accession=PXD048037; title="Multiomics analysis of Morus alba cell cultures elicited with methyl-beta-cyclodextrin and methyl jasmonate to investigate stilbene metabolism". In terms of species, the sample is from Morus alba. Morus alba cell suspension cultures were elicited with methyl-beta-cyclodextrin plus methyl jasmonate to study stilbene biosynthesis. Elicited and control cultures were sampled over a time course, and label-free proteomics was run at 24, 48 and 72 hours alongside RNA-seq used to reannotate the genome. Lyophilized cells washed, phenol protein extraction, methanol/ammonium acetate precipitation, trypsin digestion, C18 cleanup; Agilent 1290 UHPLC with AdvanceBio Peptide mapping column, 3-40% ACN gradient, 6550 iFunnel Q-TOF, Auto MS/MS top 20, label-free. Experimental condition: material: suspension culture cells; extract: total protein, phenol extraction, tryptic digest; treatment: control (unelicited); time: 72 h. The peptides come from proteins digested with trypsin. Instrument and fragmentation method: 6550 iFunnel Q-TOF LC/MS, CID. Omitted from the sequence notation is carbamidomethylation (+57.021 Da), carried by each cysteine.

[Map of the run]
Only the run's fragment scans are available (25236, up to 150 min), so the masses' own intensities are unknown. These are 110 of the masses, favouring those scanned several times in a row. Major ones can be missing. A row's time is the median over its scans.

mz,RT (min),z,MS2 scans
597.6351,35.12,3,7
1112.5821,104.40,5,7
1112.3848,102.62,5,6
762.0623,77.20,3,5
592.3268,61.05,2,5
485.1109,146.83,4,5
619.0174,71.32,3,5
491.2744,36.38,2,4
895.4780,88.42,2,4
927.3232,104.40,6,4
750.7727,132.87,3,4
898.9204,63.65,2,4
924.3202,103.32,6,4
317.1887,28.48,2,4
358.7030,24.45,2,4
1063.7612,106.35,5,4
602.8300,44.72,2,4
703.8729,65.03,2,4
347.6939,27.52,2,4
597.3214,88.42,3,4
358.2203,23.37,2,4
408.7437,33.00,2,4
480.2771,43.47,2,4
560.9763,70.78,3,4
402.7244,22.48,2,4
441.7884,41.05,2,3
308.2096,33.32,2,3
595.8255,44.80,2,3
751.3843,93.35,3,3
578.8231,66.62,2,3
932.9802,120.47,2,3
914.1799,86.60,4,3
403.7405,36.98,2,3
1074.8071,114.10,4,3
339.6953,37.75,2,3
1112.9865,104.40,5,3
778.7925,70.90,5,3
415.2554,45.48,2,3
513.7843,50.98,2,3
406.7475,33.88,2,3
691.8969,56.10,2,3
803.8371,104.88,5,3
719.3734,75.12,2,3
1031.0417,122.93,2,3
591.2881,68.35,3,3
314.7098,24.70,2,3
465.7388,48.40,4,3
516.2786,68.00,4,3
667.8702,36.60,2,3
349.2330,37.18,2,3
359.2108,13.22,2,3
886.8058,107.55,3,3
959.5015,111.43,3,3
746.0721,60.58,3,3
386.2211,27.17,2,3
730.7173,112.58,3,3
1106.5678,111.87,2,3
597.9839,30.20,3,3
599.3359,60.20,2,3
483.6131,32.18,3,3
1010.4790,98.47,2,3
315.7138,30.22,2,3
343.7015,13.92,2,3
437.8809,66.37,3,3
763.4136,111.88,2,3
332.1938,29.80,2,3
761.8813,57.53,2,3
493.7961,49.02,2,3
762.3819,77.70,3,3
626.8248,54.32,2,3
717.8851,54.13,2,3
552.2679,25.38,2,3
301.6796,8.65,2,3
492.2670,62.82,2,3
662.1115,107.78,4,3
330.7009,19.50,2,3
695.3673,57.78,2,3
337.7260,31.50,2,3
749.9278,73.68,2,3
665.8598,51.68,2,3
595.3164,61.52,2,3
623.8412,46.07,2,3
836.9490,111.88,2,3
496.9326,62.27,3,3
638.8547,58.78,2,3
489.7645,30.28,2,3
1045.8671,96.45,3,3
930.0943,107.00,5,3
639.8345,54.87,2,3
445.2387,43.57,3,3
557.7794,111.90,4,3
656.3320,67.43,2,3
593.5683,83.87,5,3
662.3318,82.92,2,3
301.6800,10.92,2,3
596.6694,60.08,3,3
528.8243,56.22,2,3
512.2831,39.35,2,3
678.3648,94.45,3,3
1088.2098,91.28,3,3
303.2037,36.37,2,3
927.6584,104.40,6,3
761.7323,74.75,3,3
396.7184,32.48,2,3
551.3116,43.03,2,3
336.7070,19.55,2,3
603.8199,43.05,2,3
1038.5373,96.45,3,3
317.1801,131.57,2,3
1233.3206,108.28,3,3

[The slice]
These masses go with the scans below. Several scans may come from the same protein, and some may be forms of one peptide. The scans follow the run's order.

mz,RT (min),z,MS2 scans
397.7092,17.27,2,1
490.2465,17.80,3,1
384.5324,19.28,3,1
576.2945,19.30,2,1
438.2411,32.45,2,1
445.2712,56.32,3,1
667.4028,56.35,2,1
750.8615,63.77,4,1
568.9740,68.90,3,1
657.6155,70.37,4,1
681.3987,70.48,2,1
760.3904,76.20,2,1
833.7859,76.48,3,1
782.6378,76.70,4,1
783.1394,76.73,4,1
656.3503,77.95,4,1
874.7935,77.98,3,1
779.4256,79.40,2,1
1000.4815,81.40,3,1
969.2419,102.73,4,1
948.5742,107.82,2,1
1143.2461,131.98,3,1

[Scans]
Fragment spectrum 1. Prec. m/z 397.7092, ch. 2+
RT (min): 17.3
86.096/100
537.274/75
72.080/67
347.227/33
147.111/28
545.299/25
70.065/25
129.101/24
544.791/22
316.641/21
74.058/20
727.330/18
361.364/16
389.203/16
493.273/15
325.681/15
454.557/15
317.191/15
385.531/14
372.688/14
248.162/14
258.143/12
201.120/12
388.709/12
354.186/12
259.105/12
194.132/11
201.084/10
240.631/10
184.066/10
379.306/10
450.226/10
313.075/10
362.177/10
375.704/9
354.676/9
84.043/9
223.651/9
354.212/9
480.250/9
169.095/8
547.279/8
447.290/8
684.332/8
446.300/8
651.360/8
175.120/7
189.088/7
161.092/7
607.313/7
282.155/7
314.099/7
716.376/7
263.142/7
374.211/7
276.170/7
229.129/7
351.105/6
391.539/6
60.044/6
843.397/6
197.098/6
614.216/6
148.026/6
Assignment: SGIGYAAR (90%)
Interpreted peaks: y1 at 175.120, y3 at 317.191, y4 at 480.250, y4^2+ at 240.631, y5 at 537.274, y6^2+ at 325.681, y7^2+ at 354.186, b3 at 258.143, y2-NH3 at 229.129, a1 at 60.044, precursor-H2O^2+ at 388.709, precursor-NH3^2+ at 389.203, imm(L/I) at 86.096

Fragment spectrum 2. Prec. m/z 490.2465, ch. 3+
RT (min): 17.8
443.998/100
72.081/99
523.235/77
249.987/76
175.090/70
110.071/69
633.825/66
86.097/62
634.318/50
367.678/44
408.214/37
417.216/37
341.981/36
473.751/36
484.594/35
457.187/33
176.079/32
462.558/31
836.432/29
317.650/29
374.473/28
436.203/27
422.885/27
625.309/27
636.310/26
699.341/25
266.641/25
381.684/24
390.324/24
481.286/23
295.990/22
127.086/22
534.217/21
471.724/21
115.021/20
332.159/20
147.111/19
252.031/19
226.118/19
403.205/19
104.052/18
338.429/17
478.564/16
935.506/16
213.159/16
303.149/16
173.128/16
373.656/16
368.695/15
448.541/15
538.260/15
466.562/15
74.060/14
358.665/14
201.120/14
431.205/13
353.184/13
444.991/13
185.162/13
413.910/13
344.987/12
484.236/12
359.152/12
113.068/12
Assignment: AMGHHVTVISSSDK (99%)
Interpreted peaks: y1 at 147.111, y1^2+ at 74.060, y3^2+ at 175.090, y4 at 436.203, y5 at 523.235, y6 at 636.310, y8 at 836.432, y9 at 935.506, y12^2+ at 633.825, y12^3+ at 422.885, y13^2+ at 699.341, y13^3+ at 466.562, b5 at 534.217, b7^2+ at 367.678, b8^2+ at 417.216, b9^2+ at 473.751, y12-NH3^2+ at 625.309, b7-H2O^2+ at 358.665, precursor-H2O^3+ at 484.236, internal-VI at 213.159, imm(V) at 72.081, imm(L/I) at 86.097, imm(M) at 104.052, imm(H) at 110.071

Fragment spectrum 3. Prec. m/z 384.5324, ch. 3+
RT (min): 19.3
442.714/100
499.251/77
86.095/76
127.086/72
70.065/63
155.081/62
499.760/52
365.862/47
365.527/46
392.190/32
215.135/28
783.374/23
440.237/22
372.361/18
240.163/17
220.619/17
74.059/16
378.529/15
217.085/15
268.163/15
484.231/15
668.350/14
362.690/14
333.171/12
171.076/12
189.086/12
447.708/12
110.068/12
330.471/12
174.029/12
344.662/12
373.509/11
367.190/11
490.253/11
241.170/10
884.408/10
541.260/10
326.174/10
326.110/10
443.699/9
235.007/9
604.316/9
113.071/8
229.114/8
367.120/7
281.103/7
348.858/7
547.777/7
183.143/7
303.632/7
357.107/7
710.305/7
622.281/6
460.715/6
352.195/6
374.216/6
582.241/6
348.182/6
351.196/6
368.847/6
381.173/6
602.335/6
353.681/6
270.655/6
Assignment: GPITDEVHQR (99%)
Interpreted peaks: y3 at 440.237, y3^2+ at 220.619, y5 at 668.350, y6 at 783.374, y6^2+ at 392.190, y7 at 884.408, y7^2+ at 442.714, y8^2+ at 499.251, y8^3+ at 333.171, y9^2+ at 547.777, b2 at 155.081, b3 at 268.163, b5 at 484.231, y8-H2O^2+ at 490.253, b4-H2O at 351.196, a2 at 127.086, precursor-H2O^3+ at 378.529, internal-IT at 215.135, imm(P) at 70.065, imm(T) at 74.059, imm(L/I) at 86.095

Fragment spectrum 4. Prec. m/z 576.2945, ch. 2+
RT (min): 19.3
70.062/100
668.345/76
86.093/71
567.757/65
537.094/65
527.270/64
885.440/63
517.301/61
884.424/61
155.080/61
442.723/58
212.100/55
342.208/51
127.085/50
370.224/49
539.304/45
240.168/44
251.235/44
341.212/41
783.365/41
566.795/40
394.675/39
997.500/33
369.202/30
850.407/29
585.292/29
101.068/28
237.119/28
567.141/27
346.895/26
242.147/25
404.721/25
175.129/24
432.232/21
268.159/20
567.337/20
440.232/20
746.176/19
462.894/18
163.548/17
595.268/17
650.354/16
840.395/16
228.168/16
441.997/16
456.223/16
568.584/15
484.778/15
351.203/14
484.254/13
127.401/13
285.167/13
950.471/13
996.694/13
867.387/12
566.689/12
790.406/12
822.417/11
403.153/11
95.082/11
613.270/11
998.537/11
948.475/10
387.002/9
Same neutral mass as scan 3, at another charge and at about the same time. The peaks in common include scan 3's b2, y3, y5, y6, y7 and y7^2+.
Assignment: GPITDEVHQR (99%)
Interpreted peaks: y3 at 440.232, y4 at 539.304, y5 at 668.345, y6 at 783.365, y7 at 884.424, y7^2+ at 442.723, y8 at 997.500, b2 at 155.080, b6 at 613.270, y2-H2O at 285.167, y7-NH3 at 867.387, b4-H2O at 351.203, b6-H2O at 595.268, a2 at 127.085, a3 at 240.168, imm(L/I) at 86.093

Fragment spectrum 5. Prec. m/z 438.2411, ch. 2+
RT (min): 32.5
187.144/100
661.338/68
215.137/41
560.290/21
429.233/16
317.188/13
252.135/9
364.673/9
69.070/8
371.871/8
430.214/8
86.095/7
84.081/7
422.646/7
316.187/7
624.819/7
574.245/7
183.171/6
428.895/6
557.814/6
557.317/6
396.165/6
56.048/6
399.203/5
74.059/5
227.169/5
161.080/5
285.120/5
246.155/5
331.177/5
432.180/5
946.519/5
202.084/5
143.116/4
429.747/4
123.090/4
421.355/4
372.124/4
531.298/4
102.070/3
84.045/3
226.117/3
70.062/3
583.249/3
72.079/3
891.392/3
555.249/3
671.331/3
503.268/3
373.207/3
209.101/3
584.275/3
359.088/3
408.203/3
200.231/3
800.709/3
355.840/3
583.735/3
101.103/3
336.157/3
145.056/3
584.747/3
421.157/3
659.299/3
Assignment: TITGWAAR (98%)
Interpreted peaks: y2 at 246.155, y3 at 317.188, y4 at 503.268, y4^2+ at 252.135, y5 at 560.290, y6 at 661.338, y6^2+ at 331.177, b2 at 215.137, b3 at 316.187, b4 at 373.207, a1 at 74.059, a2 at 187.144, precursor-H2O^2+ at 429.233, imm(L/I) at 86.095

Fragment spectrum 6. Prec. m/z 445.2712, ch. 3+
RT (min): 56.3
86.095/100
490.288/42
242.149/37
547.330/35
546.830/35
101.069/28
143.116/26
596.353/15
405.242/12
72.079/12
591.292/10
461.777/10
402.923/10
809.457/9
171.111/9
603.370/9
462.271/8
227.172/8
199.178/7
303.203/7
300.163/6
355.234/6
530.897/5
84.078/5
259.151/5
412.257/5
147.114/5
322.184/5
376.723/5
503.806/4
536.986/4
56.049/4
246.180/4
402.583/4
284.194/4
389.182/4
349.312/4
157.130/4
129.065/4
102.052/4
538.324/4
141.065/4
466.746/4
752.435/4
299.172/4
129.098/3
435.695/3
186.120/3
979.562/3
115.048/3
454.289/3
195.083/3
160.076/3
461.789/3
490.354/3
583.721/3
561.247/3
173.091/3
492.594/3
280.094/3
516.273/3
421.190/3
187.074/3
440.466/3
Assignment: GAILGLGGVGHVGVK (99%)
Interpreted peaks: y1 at 147.114, y2 at 246.180, y3 at 303.203, y6 at 596.353, y8 at 752.435, y8^2+ at 376.723, y9 at 809.457, y9^2+ at 405.242, y10^2+ at 461.777, y11 at 979.562, y11^2+ at 490.288, y12^2+ at 546.830, y13^2+ at 603.370, y13^3+ at 402.583, b2 at 129.065, b3 at 242.149, b4 at 355.234, b5 at 412.257, y12-NH3^2+ at 538.324, a2 at 101.069, internal-LG at 171.111, internal-ILG at 284.194, imm(V) at 72.079, imm(L/I) at 86.095, y12^2+ 13C at 547.330

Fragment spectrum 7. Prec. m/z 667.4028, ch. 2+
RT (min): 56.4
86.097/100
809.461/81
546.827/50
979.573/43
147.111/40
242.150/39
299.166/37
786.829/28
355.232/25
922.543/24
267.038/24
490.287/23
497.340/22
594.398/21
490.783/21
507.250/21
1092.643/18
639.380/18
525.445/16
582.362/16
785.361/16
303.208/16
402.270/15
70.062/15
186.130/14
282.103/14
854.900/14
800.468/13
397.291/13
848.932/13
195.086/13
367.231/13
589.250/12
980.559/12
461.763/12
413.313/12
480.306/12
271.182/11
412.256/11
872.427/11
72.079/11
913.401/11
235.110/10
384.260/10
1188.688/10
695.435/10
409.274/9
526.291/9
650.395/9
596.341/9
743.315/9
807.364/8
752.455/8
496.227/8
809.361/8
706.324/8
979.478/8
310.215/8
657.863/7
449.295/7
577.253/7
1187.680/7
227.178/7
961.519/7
The same neutral mass as scan 6, in a different charge state and at about the same time. Shared peaks include that scan's b5, y1, y3, y6, y9, y11, y11^2+ and y12^2+.
Assignment: GAILGLGGVGHVGVK (99%)
Interpreted peaks: y1 at 147.111, y3 at 303.208, y4 at 402.270, y6 at 596.341, y8 at 752.455, y9 at 809.461, y10 at 922.543, y11 at 979.573, y11^2+ at 490.287, y12 at 1092.643, y12^2+ at 546.827, b3 at 242.150, b4 at 355.232, b5 at 412.256, b7 at 582.362, b8 at 639.380, b14 at 1187.680, y4-H2O at 384.260, y13-NH3 at 1188.688, internal-GH at 195.086, imm(V) at 72.079, imm(L/I) at 86.097

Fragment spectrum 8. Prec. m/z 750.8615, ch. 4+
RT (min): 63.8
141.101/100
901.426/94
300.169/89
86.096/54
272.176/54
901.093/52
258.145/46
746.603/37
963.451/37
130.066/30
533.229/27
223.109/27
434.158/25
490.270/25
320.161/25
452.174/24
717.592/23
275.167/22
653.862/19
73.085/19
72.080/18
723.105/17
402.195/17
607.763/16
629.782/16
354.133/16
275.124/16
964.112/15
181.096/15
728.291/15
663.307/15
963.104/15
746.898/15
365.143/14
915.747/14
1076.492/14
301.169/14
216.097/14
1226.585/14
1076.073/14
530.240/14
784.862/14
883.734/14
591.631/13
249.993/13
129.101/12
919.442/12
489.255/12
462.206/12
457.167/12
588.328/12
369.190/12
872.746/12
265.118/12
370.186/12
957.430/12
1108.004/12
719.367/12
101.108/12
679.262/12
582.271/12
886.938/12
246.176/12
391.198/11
Assignment: IWSYNSVYTDGKPTHGGFAEAMVVDQK (60%)
Interpreted peaks: y2 at 275.167, y4 at 489.255, y5 at 588.328, y6 at 719.367, y8 at 919.442, y19^3+ at 663.307, y26^3+ at 963.104, b2 at 300.169, y1-H2O at 129.101, y2-NH3 at 258.145, y8-H2O at 901.426, y15-H2O^2+ at 784.862, b3-H2O at 369.190, a2 at 272.176, precursor-NH3^4+ at 746.603, internal-SYN at 365.143, internal-TDGK at 402.195, internal-SYNS at 452.174, imm(V) at 72.080, imm(L/I) at 86.096

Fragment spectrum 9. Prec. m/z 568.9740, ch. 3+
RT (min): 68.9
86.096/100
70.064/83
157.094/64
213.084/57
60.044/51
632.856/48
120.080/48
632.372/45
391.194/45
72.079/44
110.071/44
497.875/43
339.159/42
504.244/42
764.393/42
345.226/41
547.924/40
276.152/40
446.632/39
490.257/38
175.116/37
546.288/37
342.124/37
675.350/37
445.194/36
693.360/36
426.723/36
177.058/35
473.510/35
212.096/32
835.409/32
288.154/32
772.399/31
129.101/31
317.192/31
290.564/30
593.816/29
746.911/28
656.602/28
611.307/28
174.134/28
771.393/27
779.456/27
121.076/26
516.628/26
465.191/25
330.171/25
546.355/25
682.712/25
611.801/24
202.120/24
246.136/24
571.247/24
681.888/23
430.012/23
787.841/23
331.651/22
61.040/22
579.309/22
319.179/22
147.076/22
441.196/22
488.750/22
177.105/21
Assignment: GKIDSNGVVAAFLEER (70%)
Interpreted peaks: y1 at 175.116, y4 at 546.288, y5 at 693.360, y6 at 764.393, b8 at 771.393, y5-H2O at 675.350, y11-H2O^2+ at 593.816, imm(S) at 60.044, imm(V) at 72.079, imm(L/I) at 86.096, imm(F) at 120.080

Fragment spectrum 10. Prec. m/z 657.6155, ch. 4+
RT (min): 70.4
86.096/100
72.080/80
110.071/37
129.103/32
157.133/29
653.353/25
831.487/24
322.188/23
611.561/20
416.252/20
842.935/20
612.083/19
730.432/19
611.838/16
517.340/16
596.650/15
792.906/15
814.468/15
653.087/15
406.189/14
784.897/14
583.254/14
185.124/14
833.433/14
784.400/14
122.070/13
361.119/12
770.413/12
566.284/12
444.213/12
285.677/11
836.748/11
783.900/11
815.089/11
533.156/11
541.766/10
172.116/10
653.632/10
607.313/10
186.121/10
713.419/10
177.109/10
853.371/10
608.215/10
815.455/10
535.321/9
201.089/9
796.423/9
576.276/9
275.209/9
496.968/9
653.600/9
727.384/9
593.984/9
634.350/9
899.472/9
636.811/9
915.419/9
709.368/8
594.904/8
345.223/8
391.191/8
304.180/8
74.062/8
Assignment: LAHLYEIGEDKDLSVLTNVELKK (90%)
Interpreted peaks: y2 at 275.209, y4 at 517.340, y6 at 730.432, y7 at 831.487, y7^2+ at 416.252, y17^3+ at 634.350, b3 at 322.188, b6 at 727.384, b14^2+ at 792.906, y1-H2O at 129.103, y6-NH3 at 713.419, y7-NH3 at 814.468, b3-H2O at 304.180, b6-H2O at 709.368, b14-H2O^2+ at 783.900, b14-NH3^2+ at 784.400, b15-H2O^2+ at 833.433, a2 at 157.133, precursor-NH3^4+ at 653.353, internal-TNVE at 444.213, imm(V) at 72.080, imm(L/I) at 86.096, imm(H) at 110.071, precursor-NH3^4+ 13C at 653.600, b14-NH3^2+ 13C at 784.897

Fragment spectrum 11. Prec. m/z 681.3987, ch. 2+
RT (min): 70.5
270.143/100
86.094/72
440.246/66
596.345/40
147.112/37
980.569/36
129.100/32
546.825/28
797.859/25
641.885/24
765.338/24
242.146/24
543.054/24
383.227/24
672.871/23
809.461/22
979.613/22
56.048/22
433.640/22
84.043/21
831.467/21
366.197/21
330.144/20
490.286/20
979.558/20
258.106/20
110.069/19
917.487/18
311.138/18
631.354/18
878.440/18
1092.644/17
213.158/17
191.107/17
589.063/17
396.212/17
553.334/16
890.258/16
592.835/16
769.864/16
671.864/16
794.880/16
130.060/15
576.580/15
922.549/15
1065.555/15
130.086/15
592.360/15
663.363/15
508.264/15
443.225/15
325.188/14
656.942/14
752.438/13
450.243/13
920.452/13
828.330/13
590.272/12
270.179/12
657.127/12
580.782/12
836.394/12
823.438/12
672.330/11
Compared with scan 6, the neutral mass is about 27.99 Da heavier. Shared peaks include that scan's y1, y6, y8, y9, y11, y11^2+ and y12^2+. Moved by the same mass: that scan's b3 to 270.143, b4 to 383.227, b5 to 440.246.
Assignment: [Formyl]-GAILGLGGVGHVGVK (85%)
Interpreted peaks: y1 at 147.112, y6 at 596.345, y8 at 752.438, y9 at 809.461, y10 at 922.549, y11 at 979.558, y11^2+ at 490.286, y12 at 1092.644, y12^2+ at 546.825, b3 at 270.143, b4 at 383.227, b5 at 440.246, b6 at 553.334, y1-H2O at 129.100, y1-NH3 at 130.086, a3 at 242.146, precursor-NH3^2+ at 672.871, imm(L/I) at 86.094, imm(H) at 110.069

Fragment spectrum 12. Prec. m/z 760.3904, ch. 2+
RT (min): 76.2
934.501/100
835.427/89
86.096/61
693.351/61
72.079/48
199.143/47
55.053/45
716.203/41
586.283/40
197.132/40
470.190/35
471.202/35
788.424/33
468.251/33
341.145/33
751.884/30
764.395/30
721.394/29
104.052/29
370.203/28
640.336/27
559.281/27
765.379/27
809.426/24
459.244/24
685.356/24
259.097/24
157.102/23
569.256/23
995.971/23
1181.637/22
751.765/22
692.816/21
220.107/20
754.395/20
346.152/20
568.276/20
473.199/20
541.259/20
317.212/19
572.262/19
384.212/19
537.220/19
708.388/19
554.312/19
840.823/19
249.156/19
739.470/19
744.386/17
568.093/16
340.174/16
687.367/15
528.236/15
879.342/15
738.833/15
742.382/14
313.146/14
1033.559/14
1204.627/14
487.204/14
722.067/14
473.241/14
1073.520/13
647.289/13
Assignment: IDSNGVVAAFLEER (90%)
Interpreted peaks: y5 at 693.351, y6 at 764.395, y7 at 835.427, y8 at 934.501, y9 at 1033.559, y11 at 1204.627, b6 at 586.283, b7 at 685.356, y8-NH3^2+ at 459.244, b5-NH3 at 470.190, b6-H2O at 568.276, b6-NH3 at 569.256, b9-H2O at 809.426, precursor-NH3^2+ at 751.884, imm(V) at 72.079, imm(L/I) at 86.096

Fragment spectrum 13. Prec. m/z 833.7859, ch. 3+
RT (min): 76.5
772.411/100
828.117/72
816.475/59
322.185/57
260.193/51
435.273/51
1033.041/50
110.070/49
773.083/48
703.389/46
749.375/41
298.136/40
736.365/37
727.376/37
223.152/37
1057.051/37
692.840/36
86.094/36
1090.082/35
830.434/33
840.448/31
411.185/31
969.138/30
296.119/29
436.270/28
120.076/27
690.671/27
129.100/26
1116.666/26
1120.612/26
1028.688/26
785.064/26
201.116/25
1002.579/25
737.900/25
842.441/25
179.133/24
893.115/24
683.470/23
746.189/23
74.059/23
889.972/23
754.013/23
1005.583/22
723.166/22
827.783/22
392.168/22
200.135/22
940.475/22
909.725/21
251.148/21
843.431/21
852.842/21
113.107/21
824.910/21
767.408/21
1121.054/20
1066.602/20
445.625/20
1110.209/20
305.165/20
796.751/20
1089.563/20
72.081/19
Against scan 10, this peptide measures about 128.10 Da lighter. Recurring here: that scan's b3 and b6. Shifted by that mass: that scan's y7 to 703.389 (y6 here).
Assignment: LAHLYEIGEDKDLSVLTNVELK (90%)
Interpreted peaks: y1^2+ at 74.059, y2 at 260.193, y6 at 703.389, y7 at 816.475, y9 at 1002.579, y15^2+ at 830.434, y18^2+ at 1033.041, y19^2+ at 1089.563, b3 at 322.185, b4 at 435.273, b6 at 727.376, b7 at 840.448, b12^2+ at 692.840, b13^2+ at 749.375, b15^2+ at 842.441, y1-H2O at 129.100, b16-H2O^2+ at 889.972, b17-H2O^2+ at 940.475, precursor-H2O^3+ at 827.783, precursor-NH3^3+ at 828.117, internal-HL-CO at 223.152, internal-HL at 251.148, imm(V) at 72.081, imm(L/I) at 86.094, imm(H) at 110.070

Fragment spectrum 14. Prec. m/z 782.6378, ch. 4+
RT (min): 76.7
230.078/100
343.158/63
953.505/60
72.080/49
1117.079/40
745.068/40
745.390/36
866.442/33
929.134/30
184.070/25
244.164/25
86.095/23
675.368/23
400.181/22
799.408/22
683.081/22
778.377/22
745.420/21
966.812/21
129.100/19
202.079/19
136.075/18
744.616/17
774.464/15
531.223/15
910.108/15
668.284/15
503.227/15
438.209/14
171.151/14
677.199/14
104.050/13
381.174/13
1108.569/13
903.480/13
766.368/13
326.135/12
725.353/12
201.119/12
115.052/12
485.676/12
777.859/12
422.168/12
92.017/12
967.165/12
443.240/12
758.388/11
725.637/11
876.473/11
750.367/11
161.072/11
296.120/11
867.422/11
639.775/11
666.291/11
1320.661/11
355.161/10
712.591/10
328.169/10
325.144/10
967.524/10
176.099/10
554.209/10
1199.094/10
Assignment: NDLGMSNYPMVPGHEVVGEVVEVGSEVRK (90%)
Interpreted peaks: y6 at 675.368, y8 at 903.480, y16^2+ at 876.473, y18^2+ at 953.505, y21^2+ at 1117.079, y21^3+ at 745.068, y22^3+ at 799.408, y24^3+ at 866.442, y25^3+ at 910.108, y26^3+ at 929.134, y27^3+ at 966.812, b2 at 230.078, b3 at 343.158, b4 at 400.181, b5 at 531.223, y1-H2O at 129.100, y8-H2O^2+ at 443.240, y21-NH3^2+ at 1108.569, b3-H2O at 325.144, b3-NH3 at 326.135, a2 at 202.079, a5 at 503.227, precursor-NH3^4+ at 778.377, internal-PMV at 328.169, imm(V) at 72.080, imm(L/I) at 86.095, imm(M) at 104.050, imm(Y) at 136.075

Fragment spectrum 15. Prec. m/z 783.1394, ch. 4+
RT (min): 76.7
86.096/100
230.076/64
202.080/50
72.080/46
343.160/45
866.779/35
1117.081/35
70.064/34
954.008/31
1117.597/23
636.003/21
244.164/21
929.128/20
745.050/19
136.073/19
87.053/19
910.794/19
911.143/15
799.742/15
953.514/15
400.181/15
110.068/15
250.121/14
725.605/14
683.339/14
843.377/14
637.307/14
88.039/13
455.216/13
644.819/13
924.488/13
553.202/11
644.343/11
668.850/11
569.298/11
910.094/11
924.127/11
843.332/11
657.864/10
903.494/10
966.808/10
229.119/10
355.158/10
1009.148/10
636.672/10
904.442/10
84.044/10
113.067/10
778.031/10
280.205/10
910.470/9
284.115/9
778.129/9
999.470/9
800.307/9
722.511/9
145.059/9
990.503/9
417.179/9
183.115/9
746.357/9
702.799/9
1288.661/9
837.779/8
Assignment: NDLGMSNYPMVPGHEVVGEVVEVGSEVRK via the M+2 peak (65%)
Interpreted peaks: y8 at 903.494, y12^2+ at 644.343, y18^2+ at 953.514, y18^3+ at 636.003, y21^2+ at 1117.081, y21^3+ at 745.050, y26^3+ at 929.128, y27^3+ at 966.808, b2 at 230.076, b3 at 343.160, b4 at 400.181, a2 at 202.080, precursor-H2O^4+ at 778.129, internal-GS at 145.059, internal-DL at 229.119, internal-DLGM at 417.179, imm(P) at 70.064, imm(V) at 72.080, imm(E-H2O) at 84.044, imm(L/I) at 86.096, imm(D) at 88.039, imm(Y) at 136.073, y18^2+ 13C at 954.008

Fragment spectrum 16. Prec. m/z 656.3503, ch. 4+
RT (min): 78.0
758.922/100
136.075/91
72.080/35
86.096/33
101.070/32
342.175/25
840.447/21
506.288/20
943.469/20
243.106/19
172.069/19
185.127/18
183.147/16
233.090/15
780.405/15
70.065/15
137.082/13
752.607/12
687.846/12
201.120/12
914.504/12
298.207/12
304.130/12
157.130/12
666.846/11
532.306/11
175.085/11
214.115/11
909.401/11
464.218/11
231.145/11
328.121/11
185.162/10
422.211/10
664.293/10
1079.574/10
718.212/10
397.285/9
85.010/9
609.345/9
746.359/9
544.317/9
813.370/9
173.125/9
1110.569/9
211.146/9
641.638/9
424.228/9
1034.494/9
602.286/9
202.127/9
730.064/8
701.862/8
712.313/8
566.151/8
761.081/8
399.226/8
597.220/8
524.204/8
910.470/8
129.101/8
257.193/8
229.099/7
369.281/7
Assignment: VNQPVAGNYYPLNLGIYIQDDKK (90%)
Interpreted peaks: y9 at 1079.574, y13^2+ at 758.922, y13^3+ at 506.288, y14^2+ at 840.447, y20^3+ at 761.081, b2 at 214.115, b3 at 342.175, b6 at 609.345, b8 at 780.405, b9 at 943.469, y1-H2O at 129.101, b4-NH3 at 422.211, internal-PL at 211.146, imm(P) at 70.065, imm(V) at 72.080, imm(L/I) at 86.096, imm(Y) at 136.075

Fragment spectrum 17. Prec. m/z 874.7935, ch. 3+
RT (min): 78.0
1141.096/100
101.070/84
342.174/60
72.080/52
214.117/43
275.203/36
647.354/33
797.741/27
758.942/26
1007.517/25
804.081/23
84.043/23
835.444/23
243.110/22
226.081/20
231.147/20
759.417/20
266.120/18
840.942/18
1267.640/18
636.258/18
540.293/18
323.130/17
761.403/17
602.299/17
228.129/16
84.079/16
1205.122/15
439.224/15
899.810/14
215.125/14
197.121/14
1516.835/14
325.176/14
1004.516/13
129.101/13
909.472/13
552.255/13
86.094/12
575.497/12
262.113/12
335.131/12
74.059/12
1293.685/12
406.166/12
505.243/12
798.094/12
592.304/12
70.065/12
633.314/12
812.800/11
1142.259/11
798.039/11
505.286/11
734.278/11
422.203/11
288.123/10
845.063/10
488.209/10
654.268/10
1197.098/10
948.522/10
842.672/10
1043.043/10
Assignment: VNQPVAGNYYPLNLGIYIQDDKK (90%)
Interpreted peaks: y2 at 275.203, y5 at 633.314, y7 at 909.472, y9^2+ at 540.293, y13 at 1516.835, y17^2+ at 1007.517, y18^2+ at 1043.043, y20^2+ at 1141.096, y21^2+ at 1205.122, b2 at 214.117, b3 at 342.174, b4 at 439.224, y1-H2O at 129.101, b4-NH3 at 422.203, b6-NH3 at 592.304, internal-AGN at 243.110, internal-GNY at 335.131, imm(P) at 70.065, imm(V) at 72.080, imm(L/I) at 86.094, imm(Q) at 101.070

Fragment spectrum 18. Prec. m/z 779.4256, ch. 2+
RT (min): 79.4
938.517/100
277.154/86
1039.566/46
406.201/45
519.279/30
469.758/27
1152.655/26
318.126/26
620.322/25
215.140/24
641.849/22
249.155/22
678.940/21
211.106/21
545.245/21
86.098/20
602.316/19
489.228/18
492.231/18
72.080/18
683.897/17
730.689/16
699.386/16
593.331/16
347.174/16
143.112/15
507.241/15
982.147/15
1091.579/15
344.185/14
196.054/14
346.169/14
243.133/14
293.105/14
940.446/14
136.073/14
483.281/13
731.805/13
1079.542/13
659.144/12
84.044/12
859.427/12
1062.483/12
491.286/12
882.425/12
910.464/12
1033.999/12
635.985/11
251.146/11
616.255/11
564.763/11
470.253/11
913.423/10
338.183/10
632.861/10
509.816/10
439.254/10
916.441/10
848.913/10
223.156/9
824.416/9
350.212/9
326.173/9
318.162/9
Assignment: LYEITPPVNWGIR (90%)
Interpreted peaks: y8 at 938.517, y8^2+ at 469.758, y9 at 1039.566, y10 at 1152.655, b2 at 277.154, b3 at 406.201, b4 at 519.279, b5 at 620.322, b5-H2O at 602.316, a4 at 491.286, internal-YEIT at 507.241, imm(V) at 72.080, imm(E-H2O) at 84.044, imm(L/I) at 86.098, imm(Y) at 136.073

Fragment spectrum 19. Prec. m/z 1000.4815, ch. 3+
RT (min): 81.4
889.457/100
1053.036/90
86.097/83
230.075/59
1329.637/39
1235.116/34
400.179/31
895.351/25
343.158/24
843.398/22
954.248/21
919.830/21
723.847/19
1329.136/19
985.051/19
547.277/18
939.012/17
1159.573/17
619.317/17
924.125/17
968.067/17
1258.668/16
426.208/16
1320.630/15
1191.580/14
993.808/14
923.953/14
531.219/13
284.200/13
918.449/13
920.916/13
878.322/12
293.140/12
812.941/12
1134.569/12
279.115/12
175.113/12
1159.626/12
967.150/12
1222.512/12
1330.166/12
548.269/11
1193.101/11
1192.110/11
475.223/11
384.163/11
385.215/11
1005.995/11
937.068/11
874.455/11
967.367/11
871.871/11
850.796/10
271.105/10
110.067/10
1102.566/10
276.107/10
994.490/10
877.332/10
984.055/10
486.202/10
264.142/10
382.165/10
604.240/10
Compared with scan 14, the neutral mass is about 128.10 Da lighter. The peaks in common include scan 14's b2, b3, b4 and b5. Moved by the same mass, divided by the ion's charge: scan 14's y6 to 547.277 (y5 here), y18^2+ to 889.457 (y17^2+ here), y21^2+ to 1053.036 (y20^2+ here).
Assignment: NDLGMSNYPMVPGHEVVGEVVEVGSEVR (90%)
Interpreted peaks: y5 at 547.277, y8 at 874.455, y10 at 1102.566, y11 at 1159.573, y12 at 1258.668, y17^2+ at 889.457, y20^2+ at 1053.036, y21^2+ at 1134.569, y22^2+ at 1191.580, y23^2+ at 1235.116, y25^2+ at 1329.136, b2 at 230.075, b3 at 343.158, b4 at 400.179, b5 at 531.219, b8 at 895.351, b11 at 1222.512, b17^2+ at 920.916, y3-H2O at 385.215, y25-NH3^2+ at 1320.630, b4-H2O at 382.165, b8-H2O at 877.332, b8-NH3 at 878.322, internal-PGHEVV at 619.317, imm(L/I) at 86.097, imm(H) at 110.067, y25^2+ 13C at 1329.637

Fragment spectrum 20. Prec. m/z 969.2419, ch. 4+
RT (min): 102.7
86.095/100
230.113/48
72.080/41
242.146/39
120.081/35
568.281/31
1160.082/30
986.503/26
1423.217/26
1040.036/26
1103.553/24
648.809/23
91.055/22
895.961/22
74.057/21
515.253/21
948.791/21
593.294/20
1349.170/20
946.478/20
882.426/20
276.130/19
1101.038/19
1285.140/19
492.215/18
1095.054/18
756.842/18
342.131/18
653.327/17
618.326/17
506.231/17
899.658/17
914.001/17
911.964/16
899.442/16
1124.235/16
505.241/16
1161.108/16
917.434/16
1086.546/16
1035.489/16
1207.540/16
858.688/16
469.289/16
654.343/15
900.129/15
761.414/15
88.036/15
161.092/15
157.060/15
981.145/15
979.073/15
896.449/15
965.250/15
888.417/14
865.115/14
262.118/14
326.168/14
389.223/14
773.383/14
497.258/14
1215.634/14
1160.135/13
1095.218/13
Assignment: TQFQLGNGALFGASYIQSVTPHLSLGGEVFWAGQHR (90%)
Interpreted peaks: y4 at 497.258, y16^2+ at 895.961, y17^2+ at 946.478, y20^2+ at 1103.553, y21^2+ at 1160.082, y23^2+ at 1285.140, y25^2+ at 1349.170, y27^3+ at 986.503, y34^3+ at 1215.634, y34^4+ at 911.964, b2 at 230.113, b4 at 505.241, b5 at 618.326, b9 at 917.434, y20-NH3^2+ at 1095.054, b9-H2O at 899.442, imm(V) at 72.080, imm(L/I) at 86.095, imm(F) at 120.081

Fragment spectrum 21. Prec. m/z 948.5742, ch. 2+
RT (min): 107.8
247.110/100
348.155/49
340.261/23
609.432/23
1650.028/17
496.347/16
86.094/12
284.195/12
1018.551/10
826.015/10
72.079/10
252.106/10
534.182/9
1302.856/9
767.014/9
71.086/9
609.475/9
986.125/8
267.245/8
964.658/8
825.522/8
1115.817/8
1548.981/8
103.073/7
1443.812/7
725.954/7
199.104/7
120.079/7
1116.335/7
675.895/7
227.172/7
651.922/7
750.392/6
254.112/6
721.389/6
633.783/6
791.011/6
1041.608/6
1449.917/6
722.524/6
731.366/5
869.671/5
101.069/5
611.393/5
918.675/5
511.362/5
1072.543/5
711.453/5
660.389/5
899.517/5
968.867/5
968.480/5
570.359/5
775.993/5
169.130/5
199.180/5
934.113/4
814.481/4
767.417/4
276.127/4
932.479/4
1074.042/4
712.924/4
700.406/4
Assignment: LILLGVINKPLQFVTPM (99%)
Interpreted peaks: y2 at 247.110, y3 at 348.155, y8 at 932.479, y13 at 1443.812, b2 at 227.172, b3 at 340.261, b6 at 609.432, b7 at 722.524, b9 at 964.658, b12 at 1302.856, b12^2+ at 651.922, b13 at 1449.917, b14 at 1548.981, b15 at 1650.028, b15^2+ at 825.522, a2 at 199.180, internal-LLG at 284.195, imm(V) at 72.079, imm(L/I) at 86.094, imm(F) at 120.079

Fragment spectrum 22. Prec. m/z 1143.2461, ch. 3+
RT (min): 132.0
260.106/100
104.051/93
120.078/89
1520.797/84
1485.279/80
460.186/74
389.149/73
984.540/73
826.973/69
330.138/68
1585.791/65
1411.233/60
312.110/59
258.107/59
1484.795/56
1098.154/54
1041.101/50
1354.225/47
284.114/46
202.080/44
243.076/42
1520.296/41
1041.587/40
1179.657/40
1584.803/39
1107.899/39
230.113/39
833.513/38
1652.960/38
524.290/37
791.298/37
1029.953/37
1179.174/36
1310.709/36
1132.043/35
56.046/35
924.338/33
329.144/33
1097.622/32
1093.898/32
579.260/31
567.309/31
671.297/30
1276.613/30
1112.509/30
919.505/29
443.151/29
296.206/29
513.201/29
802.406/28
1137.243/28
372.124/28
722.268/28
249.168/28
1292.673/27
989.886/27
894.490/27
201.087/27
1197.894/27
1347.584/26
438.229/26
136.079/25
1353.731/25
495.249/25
Assignment: MQEAFDSFDYIIDTVPVFHPLEPYLSLLK (90%)
Interpreted peaks: y7 at 833.513, y14 at 1652.960, y14^2+ at 826.973, y17^2+ at 984.540, y18^2+ at 1041.101, y19^2+ at 1097.622, y20^2+ at 1179.174, y23^2+ at 1353.731, y24^2+ at 1411.233, y25^2+ at 1484.795, y26^2+ at 1520.296, y27^2+ at 1584.803, b2 at 260.106, b3 at 389.149, b4 at 460.186, b6 at 722.268, b2-NH3 at 243.076, b3-NH3 at 372.124, b4-NH3 at 443.151, b7-H2O at 791.298, precursor-H2O^3+ at 1137.243, internal-EA at 201.087, internal-QE-CO at 230.113, internal-QE at 258.107, internal-QEA at 329.144, internal-SFDY at 513.201, imm(M) at 104.051, imm(F) at 120.078, imm(Y) at 136.079, y23^2+ 13C at 1354.225, y26^2+ 13C at 1520.797

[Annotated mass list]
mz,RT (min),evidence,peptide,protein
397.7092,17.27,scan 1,SGIGYAAR,Mitochondrial import receptor subunit TOM40-1-like protein (W9RWE4)
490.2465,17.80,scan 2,AMGHHVTVISSSDK,CAD1
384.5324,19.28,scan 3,GPITDEVHQR,Lysosomal alpha-mannosidase (W9R0K3)
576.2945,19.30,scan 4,GPITDEVHQR,Lysosomal alpha-mannosidase (W9R0K3)
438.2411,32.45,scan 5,TITGWAAR,CAD1
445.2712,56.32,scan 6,GAILGLGGVGHVGVK,CAD1
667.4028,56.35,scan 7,GAILGLGGVGHVGVK,CAD1
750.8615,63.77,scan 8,IWSYNSVYTDGKPTHGGFAEAMVVDQK (uncertain),"CAD1, if the peptide is right"
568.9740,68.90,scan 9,GKIDSNGVVAAFLEER (uncertain),"Mitochondrial import receptor subunit TOM40-1-like protein (W9RWE4), if the peptide is right"
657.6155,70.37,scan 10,LAHLYEIGEDKDLSVLTNVELKK,Lysosomal alpha-mannosidase (W9R0K3)
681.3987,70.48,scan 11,[Formyl]-GAILGLGGVGHVGVK,CAD1
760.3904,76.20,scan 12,IDSNGVVAAFLEER,Mitochondrial import receptor subunit TOM40-1-like protein (W9RWE4)
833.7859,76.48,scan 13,LAHLYEIGEDKDLSVLTNVELK,Lysosomal alpha-mannosidase (W9R0K3)
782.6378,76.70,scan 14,NDLGMSNYPMVPGHEVVGEVVEVGSEVRK,CAD1
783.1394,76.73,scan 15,NDLGMSNYPMVPGHEVVGEVVEVGSEVRK via the M+2 peak (uncertain),"CAD1, if the peptide is right"
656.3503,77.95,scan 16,VNQPVAGNYYPLNLGIYIQDDKK,Lysosomal alpha-mannosidase (W9R0K3)
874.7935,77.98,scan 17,VNQPVAGNYYPLNLGIYIQDDKK,Lysosomal alpha-mannosidase (W9R0K3)
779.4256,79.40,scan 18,LYEITPPVNWGIR,Band 7 domain-containing protein (W9QC73)
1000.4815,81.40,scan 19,NDLGMSNYPMVPGHEVVGEVVEVGSEVR,CAD1
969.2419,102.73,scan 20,TQFQLGNGALFGASYIQSVTPHLSLGGEVFWAGQHR,Mitochondrial import receptor subunit TOM40-1-like protein (W9RWE4)
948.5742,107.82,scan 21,LILLGVINKPLQFVTPM,CAD1
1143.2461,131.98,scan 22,MQEAFDSFDYIIDTVPVFHPLEPYLSLLK,CAD1

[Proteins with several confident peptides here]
- Scans 1, 12 and 20: 3 peptides of Mitochondrial import receptor subunit TOM40-1-like protein (L484_021734, W9RWE4, Morus notabilis). These scans cover residues 154-189, 191-198 and 262-275 of its 305 residues. Scan 9 may belong here too.
- Scans 2, 5, 6, 7, 11, 14, 19, 21 and 22: 7 peptides of Cinnamyl alcohol dehydrogenase (CAD1, A0A679C7U4, Morus alba). These scans cover residues 9-16, 56-84, 184-198, 202-215, 238-266 and 271-287 of its 357 residues. Scans 8 and 15 may belong here too.
- Scans 3, 4, 10, 13, 16 and 17: 4 peptides of Lysosomal alpha-mannosidase (L484_008686, W9R0K3, Morus notabilis). These scans cover residues 560-569, 644-666 and 800-822 of its 901 residues.